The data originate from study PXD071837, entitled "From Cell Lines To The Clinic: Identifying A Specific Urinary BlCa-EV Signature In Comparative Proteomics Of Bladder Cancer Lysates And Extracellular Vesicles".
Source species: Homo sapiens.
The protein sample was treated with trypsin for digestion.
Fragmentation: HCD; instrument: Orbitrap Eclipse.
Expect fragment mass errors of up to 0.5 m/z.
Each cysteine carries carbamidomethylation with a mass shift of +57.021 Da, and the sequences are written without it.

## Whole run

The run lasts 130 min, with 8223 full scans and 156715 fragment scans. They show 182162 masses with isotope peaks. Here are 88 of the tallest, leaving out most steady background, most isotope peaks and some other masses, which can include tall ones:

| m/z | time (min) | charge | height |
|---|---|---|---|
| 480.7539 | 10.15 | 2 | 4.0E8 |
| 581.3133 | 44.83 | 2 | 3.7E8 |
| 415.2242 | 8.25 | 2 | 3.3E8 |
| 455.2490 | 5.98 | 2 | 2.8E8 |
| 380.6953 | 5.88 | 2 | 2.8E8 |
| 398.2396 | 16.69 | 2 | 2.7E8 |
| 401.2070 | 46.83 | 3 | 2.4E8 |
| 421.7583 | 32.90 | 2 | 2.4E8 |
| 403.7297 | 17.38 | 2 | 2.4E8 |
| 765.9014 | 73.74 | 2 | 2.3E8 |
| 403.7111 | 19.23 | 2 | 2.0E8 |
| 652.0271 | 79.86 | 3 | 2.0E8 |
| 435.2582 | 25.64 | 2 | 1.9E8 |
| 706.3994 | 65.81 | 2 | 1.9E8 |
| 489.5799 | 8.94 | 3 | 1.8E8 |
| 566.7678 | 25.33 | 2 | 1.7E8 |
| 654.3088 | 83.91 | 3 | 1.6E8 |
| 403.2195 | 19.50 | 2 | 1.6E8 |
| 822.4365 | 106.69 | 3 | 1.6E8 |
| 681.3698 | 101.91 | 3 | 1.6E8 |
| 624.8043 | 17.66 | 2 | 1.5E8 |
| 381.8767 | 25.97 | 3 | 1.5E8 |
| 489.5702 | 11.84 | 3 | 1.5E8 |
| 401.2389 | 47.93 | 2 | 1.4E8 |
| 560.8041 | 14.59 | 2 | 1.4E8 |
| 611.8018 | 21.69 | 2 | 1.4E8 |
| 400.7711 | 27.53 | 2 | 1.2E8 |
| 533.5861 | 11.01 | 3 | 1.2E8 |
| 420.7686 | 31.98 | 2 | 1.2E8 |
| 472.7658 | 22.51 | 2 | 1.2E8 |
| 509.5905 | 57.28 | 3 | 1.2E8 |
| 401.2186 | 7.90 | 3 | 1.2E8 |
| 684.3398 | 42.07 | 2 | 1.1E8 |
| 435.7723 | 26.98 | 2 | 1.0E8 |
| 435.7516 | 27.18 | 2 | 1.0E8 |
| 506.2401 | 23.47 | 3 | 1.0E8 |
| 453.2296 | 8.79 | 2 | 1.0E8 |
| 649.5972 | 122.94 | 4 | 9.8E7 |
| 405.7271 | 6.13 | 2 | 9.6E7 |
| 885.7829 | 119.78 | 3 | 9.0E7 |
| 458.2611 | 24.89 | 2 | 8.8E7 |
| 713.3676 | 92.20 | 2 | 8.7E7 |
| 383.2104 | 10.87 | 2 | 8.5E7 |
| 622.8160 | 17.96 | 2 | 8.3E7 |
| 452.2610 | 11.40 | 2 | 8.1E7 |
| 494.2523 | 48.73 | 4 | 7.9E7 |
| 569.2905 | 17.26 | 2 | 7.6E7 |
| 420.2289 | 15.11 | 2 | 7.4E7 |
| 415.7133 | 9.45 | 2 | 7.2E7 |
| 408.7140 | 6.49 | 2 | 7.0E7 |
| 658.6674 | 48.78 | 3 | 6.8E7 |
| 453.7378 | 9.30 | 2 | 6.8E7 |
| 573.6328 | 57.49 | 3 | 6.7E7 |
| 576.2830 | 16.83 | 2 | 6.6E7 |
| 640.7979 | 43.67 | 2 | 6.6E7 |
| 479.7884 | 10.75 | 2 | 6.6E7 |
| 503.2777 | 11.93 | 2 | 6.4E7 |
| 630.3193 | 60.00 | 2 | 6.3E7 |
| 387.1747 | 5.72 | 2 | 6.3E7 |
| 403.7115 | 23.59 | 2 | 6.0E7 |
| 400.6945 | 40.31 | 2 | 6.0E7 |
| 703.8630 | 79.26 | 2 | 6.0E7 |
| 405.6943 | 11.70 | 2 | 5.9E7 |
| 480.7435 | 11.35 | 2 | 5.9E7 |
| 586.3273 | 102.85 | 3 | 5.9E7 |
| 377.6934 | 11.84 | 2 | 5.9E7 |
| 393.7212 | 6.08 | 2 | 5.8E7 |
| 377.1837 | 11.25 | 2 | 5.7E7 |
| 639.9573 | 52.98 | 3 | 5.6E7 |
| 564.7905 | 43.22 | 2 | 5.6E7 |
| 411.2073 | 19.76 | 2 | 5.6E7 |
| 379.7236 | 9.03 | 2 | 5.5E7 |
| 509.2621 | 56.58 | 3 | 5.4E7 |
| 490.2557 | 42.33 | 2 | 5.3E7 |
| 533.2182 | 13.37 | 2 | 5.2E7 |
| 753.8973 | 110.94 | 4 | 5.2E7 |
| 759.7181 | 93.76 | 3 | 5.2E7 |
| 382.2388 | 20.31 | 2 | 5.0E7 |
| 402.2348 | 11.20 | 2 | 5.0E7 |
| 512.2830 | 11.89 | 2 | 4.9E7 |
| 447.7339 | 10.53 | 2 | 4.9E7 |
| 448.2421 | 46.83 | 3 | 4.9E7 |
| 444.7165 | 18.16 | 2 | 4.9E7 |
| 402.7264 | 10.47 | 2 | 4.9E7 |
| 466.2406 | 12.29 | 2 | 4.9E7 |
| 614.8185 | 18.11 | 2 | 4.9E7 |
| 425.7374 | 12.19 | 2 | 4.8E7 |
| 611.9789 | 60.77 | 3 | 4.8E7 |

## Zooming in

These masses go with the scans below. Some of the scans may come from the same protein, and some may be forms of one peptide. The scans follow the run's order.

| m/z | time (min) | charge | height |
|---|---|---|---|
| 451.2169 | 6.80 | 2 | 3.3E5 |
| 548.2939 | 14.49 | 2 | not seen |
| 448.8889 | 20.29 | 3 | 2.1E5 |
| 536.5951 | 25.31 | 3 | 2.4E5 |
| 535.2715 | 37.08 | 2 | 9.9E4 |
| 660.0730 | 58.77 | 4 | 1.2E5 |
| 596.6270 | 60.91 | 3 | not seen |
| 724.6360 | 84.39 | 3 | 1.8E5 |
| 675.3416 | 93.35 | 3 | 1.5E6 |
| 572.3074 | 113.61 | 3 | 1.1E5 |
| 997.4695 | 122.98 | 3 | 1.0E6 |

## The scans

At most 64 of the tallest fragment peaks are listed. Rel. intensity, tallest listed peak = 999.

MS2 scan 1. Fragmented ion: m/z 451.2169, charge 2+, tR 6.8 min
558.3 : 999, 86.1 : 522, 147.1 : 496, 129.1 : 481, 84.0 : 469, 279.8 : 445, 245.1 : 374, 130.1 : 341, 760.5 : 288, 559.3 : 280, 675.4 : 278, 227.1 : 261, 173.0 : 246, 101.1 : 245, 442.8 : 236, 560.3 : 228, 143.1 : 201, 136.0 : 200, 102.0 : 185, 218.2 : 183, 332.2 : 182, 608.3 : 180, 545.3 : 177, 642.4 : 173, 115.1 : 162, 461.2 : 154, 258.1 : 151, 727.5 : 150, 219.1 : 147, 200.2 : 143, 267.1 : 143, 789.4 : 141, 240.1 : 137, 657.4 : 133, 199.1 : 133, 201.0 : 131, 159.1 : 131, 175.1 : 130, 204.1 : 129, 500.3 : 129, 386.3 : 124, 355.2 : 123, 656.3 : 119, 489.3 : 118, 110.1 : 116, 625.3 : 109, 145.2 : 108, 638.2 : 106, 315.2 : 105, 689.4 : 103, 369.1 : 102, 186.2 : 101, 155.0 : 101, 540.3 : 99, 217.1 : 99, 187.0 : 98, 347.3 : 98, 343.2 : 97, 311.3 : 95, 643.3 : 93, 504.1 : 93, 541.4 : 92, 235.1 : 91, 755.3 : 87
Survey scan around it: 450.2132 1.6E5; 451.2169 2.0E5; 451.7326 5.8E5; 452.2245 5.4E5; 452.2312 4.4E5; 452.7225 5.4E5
Leading candidate: EDVPEQGK (confidence 99%)
Fragment assignments:
- y5, 558.3
- y1, 147.1
- y1-H2O, 129.1
- y5^2+, 279.8
- b2, 245.1
- y5 M+1, 559.3
- b2-H2O, 227.1
- y3, 332.2
- y4, 461.2
- y6, 657.4
- y2, 204.1
- y2-H2O, 186.2
- a2, 217.1
- b7, 755.3

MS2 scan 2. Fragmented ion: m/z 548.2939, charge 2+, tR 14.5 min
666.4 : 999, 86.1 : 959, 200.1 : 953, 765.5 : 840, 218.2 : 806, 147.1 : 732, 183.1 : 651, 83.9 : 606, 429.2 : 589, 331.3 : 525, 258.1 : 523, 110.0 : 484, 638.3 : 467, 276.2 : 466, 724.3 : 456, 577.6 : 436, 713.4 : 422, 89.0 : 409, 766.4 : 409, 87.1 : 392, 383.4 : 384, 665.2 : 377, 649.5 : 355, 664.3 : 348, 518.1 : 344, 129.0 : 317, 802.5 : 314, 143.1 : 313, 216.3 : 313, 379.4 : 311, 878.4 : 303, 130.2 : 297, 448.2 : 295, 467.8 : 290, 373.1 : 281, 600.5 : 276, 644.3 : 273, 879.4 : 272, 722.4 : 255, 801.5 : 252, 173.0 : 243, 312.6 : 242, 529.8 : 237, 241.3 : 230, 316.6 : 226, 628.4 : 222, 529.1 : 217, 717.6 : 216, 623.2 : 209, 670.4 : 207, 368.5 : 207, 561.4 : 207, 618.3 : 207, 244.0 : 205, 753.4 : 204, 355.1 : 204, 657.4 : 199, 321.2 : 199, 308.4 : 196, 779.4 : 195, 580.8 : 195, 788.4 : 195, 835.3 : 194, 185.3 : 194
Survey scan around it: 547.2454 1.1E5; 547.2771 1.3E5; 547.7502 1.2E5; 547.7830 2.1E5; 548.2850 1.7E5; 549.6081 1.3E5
Leading candidate: ERGTPPVDPK (confidence 60%)
Fragment assignments:
- y1, 147.1
- a2, 258.1
- b6, 638.3
- y1-H2O, 129.0
- y2, 244.0
- y7, 753.4
- b8-NH3, 835.3

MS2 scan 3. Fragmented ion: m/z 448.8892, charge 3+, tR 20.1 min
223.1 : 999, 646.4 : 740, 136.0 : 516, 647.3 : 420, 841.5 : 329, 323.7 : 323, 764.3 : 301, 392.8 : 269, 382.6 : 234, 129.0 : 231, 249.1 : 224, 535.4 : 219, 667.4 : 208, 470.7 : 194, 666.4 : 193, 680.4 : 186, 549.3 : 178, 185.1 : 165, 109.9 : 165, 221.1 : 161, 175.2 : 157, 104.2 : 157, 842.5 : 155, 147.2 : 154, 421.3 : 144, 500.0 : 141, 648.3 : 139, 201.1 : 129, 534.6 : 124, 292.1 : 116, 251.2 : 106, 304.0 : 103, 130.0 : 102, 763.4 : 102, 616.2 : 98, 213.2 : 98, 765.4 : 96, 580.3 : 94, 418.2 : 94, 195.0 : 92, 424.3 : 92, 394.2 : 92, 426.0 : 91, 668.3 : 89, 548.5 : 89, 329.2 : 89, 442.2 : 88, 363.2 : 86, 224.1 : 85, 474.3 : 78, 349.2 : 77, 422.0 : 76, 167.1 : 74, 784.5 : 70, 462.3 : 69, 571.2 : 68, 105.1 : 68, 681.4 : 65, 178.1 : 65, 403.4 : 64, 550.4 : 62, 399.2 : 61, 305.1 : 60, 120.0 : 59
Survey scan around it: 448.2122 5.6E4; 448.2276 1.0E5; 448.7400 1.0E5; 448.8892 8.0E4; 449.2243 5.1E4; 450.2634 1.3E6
Leading candidate: IYGAVGHVDEER (confidence 99%)
Fragment assignments:
- immonium Y, 136.0
- y7, 841.5
- y6^2+, 392.8
- y8^2+, 470.7
- immonium H, 109.9
- y1, 175.2
- y7 M+1, 842.5
- y7^2+, 421.3
- y2, 304.0
- y11^2+, 616.2
- y6, 784.5
- b8^2+, 399.2

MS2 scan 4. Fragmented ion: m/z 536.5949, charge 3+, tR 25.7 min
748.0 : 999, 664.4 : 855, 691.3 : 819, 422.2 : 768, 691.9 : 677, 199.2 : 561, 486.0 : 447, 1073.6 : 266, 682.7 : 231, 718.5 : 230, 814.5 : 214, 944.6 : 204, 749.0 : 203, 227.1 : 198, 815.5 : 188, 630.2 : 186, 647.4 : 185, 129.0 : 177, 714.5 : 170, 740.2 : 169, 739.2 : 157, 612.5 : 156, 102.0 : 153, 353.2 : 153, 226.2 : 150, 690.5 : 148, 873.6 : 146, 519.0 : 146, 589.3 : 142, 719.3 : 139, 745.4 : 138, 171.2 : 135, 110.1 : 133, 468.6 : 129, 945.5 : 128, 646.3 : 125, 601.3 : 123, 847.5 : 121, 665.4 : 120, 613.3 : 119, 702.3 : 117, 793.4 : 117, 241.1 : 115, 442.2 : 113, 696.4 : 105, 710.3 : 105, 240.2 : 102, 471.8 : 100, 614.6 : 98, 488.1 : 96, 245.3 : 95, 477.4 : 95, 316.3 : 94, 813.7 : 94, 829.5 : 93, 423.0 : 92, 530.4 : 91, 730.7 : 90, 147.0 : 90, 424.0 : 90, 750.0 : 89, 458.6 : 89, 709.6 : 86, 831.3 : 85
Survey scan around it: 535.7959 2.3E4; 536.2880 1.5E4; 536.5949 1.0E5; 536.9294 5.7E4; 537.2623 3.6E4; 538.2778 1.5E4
Leading candidate: ILSREDTEEISCR (confidence 99%)
Fragment assignments:
- y12^2+, 748.0
- y5, 664.4
- y11^2+, 691.3
- y3, 422.2
- a2, 199.2
- b9, 1073.6
- b8, 944.6
- b6, 714.5
- b8 M+1, 945.5
- y5 M+1, 665.4
- y6, 793.4

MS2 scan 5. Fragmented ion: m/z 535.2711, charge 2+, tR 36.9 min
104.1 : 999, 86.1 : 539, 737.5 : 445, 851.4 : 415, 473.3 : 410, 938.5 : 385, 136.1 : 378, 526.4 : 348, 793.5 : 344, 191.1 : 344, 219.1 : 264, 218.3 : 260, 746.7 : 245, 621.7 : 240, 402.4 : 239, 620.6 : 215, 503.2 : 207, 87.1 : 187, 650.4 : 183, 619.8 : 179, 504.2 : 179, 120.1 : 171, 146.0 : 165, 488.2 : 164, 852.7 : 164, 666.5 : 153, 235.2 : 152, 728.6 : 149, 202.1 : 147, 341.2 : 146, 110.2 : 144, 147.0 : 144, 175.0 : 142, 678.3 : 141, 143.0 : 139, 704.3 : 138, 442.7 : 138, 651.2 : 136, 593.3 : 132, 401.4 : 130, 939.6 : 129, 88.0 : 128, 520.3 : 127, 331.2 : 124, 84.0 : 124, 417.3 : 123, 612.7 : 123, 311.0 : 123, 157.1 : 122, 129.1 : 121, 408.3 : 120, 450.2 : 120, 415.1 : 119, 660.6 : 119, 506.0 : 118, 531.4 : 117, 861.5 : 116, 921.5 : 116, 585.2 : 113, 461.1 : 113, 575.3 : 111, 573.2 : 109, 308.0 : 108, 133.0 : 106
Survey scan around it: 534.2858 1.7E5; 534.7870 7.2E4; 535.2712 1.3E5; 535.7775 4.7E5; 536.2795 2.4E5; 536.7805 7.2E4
Leading candidate: MSNSFTAIAK (confidence 99%)
Fragment assignments:
- immonium L/I, 86.1
- y7, 737.5
- y8, 851.4
- y9, 938.5
- parent-H2O^2+, 526.4
- a2, 191.1
- b2, 219.1
- y2, 218.3
- y4, 402.4
- y5, 503.2
- y6, 650.4
- immonium F, 120.1
- y9 M+1, 939.6
- y3, 331.2
- y1-H2O, 129.1
- y9-NH3, 921.5

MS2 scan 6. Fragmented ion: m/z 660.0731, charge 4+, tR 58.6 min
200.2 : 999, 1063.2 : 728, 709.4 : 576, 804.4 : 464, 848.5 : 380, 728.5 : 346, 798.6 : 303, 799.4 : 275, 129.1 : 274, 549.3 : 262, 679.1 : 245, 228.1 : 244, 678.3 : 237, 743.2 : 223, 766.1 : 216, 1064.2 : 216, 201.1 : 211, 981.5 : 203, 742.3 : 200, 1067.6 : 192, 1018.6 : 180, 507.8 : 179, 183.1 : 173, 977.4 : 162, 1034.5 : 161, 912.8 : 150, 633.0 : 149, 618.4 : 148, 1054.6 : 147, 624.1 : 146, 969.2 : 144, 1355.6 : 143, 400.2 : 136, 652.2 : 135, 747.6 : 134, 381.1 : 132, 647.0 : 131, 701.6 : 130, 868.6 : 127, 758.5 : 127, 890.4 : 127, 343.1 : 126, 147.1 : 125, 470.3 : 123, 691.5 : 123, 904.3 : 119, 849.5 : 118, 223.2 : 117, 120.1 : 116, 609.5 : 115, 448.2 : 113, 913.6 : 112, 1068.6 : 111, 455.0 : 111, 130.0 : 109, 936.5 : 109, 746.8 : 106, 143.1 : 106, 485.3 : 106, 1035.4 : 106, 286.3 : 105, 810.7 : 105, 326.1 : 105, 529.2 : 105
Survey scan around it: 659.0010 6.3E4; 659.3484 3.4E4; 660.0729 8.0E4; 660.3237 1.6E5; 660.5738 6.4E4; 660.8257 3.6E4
Leading candidate: NIDGIGDQEVIKPEN[Deamidated]GEHQDSTLK (confidence 98%)
Fragment assignments:
- a2, 200.2
- y19^2+, 1063.2
- y19^3+, 709.4
- y22^3+, 804.4
- y15^2+, 848.5
- y14^2+, 798.6
- y1-H2O, 129.1
- b2, 228.1
- y12^2+, 678.3
- y13^2+, 742.3
- y9^2+, 507.8
- y17^2+, 977.4
- y18^2+, 1034.5
- b12-H2O^2+, 633.0
- y12, 1355.6
- b4, 400.2
- b3, 343.1
- y1, 147.1
- y6, 691.5
- y4, 448.2
- a5, 485.3
- b3-NH3, 326.1

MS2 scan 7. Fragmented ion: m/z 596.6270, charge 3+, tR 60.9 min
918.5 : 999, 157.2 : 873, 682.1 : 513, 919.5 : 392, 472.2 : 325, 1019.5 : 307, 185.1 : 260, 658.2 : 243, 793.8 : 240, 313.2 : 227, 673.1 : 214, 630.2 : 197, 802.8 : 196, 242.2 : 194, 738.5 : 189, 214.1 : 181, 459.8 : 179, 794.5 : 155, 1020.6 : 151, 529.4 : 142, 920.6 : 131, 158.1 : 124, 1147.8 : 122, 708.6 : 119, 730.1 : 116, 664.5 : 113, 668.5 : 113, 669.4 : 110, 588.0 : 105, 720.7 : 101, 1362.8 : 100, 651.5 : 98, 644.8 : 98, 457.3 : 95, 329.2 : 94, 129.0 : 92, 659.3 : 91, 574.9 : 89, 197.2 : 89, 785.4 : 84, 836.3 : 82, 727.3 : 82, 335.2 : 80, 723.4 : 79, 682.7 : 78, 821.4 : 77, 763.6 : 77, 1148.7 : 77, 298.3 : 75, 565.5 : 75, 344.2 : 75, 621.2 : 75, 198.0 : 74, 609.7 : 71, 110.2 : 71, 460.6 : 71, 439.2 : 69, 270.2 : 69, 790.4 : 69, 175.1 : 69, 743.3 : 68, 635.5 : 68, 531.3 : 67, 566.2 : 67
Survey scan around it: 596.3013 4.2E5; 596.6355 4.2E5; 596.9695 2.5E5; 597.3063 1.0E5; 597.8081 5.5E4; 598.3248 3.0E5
Leading candidate: AIQISQQTPYWHCR (confidence 99%)
Fragment assignments:
- y6, 918.5
- a2 or y1-H2O, 157.2
- y10^2+, 682.1
- y6 M+1, 919.5
- y3, 472.2
- y7, 1019.5
- b2, 185.1
- y4, 658.2
- b3, 313.2
- y10-H2O^2+, 673.1
- y12^2+, 802.8
- y11^2+, 738.5
- y6^2+, 459.8
- y7 M+1, 1020.6
- y10, 1362.8
- y4 M+1, 659.3
- b12^2+, 727.3
- y2, 335.2
- y5, 821.4
- immonium H, 110.2
- y1, 175.1

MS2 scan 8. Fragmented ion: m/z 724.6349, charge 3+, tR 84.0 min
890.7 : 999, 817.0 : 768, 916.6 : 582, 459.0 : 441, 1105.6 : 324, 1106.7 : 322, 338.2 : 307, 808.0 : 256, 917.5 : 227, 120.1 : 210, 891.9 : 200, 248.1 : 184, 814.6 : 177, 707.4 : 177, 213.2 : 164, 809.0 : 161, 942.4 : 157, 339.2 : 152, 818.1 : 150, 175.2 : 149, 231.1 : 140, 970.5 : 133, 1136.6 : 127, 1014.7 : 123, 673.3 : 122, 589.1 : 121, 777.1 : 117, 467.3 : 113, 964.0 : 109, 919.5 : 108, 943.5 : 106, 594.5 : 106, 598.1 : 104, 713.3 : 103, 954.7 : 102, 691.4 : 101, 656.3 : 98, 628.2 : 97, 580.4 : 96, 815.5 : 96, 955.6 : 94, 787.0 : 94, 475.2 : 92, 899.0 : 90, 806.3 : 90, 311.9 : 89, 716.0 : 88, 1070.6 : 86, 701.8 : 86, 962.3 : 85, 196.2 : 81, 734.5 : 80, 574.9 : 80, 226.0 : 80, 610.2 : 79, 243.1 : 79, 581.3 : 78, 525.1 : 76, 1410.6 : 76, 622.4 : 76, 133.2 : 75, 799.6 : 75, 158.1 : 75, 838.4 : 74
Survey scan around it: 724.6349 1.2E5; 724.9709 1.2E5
Leading candidate: GSSCFECTHYQSFLEYR with an M+1 precursor (confidence 45%) or GSSCFECTHYQ[Deamidated]SFLEYR (confidence 35%)
Deamidation and a 13C precursor both add about 1 Da.
Fragment assignments for the first candidate:
- y13^2+, 890.7
- y12^2+, 817.0
- y8, 1105.6
- y2, 338.2
- y12-H2O^2+, 808.0
- immonium F, 120.1
- y6, 814.6
- y7, 942.4
- y1, 175.2
- y14^2+, 970.5
- y3, 467.3
- y7 M+1, 943.5
- y4, 580.4
- y6 M+1, 815.5
- y1-NH3, 158.1

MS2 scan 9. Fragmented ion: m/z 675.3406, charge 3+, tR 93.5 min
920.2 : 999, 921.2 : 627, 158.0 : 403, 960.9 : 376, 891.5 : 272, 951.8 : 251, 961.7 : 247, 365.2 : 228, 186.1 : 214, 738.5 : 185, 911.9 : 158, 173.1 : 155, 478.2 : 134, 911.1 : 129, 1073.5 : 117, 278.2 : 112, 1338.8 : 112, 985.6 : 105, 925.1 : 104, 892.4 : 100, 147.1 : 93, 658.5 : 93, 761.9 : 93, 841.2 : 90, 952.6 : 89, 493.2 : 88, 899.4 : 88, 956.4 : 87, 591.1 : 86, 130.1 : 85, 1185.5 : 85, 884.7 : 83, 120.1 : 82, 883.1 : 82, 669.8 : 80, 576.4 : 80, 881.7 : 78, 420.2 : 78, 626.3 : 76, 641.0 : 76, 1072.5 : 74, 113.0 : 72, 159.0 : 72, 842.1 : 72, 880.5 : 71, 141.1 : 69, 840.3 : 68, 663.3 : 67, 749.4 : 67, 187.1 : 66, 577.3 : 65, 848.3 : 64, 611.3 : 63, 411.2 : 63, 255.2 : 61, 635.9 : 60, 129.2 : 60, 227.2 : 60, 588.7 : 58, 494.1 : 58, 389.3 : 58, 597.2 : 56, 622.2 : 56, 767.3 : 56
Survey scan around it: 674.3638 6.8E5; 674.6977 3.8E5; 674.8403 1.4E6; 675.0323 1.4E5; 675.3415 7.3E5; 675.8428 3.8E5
Leading candidate: NAGTNRPQLSSCFLLSMK (confidence 99%)
Fragment assignments:
- y16^2+, 920.2
- a2, 158.0
- y15^2+, 891.5
- y3, 365.2
- b2, 186.1
- y6, 738.5
- y4, 478.2
- y16-H2O^2+, 911.1
- y2, 278.2
- y8, 985.6
- y1, 147.1
- y14^2+, 841.2
- y8^2+, 493.2
- y1-NH3, 130.1
- y10, 1185.5
- immonium F, 120.1
- b8^2+, 420.2
- y9, 1072.5
- y7-H2O, 880.5
- y1-H2O, 129.2

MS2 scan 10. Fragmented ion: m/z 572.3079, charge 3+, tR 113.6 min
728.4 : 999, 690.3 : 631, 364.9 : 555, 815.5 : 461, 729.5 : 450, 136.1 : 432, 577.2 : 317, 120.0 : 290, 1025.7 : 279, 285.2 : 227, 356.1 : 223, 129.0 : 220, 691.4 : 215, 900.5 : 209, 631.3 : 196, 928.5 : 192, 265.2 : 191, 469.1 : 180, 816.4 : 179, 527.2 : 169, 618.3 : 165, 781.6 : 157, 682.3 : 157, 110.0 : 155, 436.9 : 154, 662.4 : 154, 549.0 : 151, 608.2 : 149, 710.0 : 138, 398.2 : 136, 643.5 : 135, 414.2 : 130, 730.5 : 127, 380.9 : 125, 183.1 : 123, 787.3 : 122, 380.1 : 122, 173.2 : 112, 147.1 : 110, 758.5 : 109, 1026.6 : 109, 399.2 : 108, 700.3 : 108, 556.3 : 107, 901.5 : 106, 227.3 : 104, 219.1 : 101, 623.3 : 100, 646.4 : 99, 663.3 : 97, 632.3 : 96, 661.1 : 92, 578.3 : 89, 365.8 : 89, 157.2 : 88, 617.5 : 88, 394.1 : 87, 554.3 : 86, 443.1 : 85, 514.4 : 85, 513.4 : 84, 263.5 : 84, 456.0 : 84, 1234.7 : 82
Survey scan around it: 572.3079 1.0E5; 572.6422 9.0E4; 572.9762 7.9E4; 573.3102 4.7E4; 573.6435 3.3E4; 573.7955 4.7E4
Leading candidate: YEFHLPLSPEELLK (confidence 99%)
Fragment assignments:
- y6, 728.4
- b5, 690.3
- y6^2+, 364.9
- y7, 815.5
- y6 M+1, 729.5
- immonium Y, 136.1
- b4, 577.2
- immonium F, 120.0
- y9, 1025.7
- b5 M+1, 691.4
- b7, 900.5
- y5, 631.3
- y8, 928.5
- a2, 265.2
- y7 M+1, 816.4
- immonium H, 110.0
- b6, 787.3
- y1, 147.1
- y9 M+1, 1026.6
- b7 M+1, 901.5
- y5 M+1, 632.3
- b4 M+1, 578.3
- y9^2+, 513.4

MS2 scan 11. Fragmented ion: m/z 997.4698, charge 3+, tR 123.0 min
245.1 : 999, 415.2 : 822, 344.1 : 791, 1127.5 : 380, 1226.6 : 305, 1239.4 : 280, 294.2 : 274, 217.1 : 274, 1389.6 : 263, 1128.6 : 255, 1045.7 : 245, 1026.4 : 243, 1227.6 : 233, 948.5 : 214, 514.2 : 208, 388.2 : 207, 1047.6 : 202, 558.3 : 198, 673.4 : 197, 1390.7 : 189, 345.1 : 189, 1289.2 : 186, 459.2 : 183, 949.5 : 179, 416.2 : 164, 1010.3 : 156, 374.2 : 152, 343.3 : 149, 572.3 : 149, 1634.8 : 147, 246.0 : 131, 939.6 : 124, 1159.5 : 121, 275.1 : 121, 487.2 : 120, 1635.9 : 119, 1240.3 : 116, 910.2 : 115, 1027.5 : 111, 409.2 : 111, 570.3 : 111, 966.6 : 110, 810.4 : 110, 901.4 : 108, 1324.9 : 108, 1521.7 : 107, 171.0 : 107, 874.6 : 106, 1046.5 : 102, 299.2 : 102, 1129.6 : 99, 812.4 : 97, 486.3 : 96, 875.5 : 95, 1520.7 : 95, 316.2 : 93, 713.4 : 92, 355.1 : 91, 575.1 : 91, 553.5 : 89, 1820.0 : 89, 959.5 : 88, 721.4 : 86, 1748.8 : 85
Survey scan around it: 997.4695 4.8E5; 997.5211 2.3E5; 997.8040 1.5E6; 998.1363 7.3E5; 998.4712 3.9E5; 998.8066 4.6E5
Leading candidate: DEVAVCNLASLALNMYVTSEHTYDFK (confidence 99%)
Fragment assignments:
- b2, 245.1
- b4, 415.2
- b3, 344.1
- y9, 1127.5
- y10, 1226.6
- y21^2+, 1239.4
- y2, 294.2
- a2, 217.1
- y11, 1389.6
- y9 M+1, 1128.6
- y18^2+, 1045.7
- y8, 1026.4
- y10 M+1, 1227.6
- b5, 514.2
- y5, 673.4
- y11 M+1, 1390.7
- b4 M+1, 416.2
- y17^2+, 1010.3
- y4, 572.3
- y13, 1634.8
- y7, 939.6
- b21^2+ or y20^2+, 1159.5
- y13 M+1, 1635.9
- y15^2+, 910.2
- y8 M+1, 1027.5
- y3, 409.2
- y16^2+, 966.6
- y6, 810.4
- b8, 901.4
- y12 M+1, 1521.7
- y14^2+, 874.6
- a5, 486.3
- y12, 1520.7
- a3, 316.2

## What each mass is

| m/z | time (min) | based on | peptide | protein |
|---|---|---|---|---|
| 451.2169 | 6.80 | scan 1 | EDVPEQGK | UBR7 |
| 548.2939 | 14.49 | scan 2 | ERGTPPVDPK (uncertain) | PRRC2A, if the peptide is right |
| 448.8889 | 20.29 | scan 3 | IYGAVGHVDEER | VEPH1 |
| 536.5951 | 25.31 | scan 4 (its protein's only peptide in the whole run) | ILSREDTEEISCR | BCL10 (rests on one peptide) |
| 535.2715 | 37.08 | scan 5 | MSNSFTAIAK | VEPH1 |
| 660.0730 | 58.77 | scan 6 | NIDGIGDQEVIKPEN[Deamidated]GEHQDSTLK | UBR7 |
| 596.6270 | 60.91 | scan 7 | AIQISQQTPYWHCR | MAU2 |
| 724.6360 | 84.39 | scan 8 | GSSCFECTHYQSFLEYR with an M+1 precursor (uncertain) | COMT |
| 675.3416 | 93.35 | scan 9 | NAGTNRPQLSSCFLLSMK | RRM1 |
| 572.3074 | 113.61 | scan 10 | YEFHLPLSPEELLK | NCAPD2 |
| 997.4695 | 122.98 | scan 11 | DEVAVCNLASLALNMYVTSEHTYDFK | RRM1 |

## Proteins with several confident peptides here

- Scans 1 and 6: 2 peptides of Putative E3 ubiquitin-protein ligase UBR7 (UBR7, Q8N806). These scans cover residues 214-245 of its 425 residues.
- Scans 3 and 5: 2 peptides of Ventricular zone-expressed PH domain-containing protein homolog 1 (VEPH1, Q14D04). These scans cover residues 293-304 and 352-361 of its 833 residues.
- Scans 9 and 11: 2 peptides of Ribonucleoside-diphosphate reductase large subunit (RRM1, P23921). These scans cover residues 207-224 and 439-464 of its 792 residues.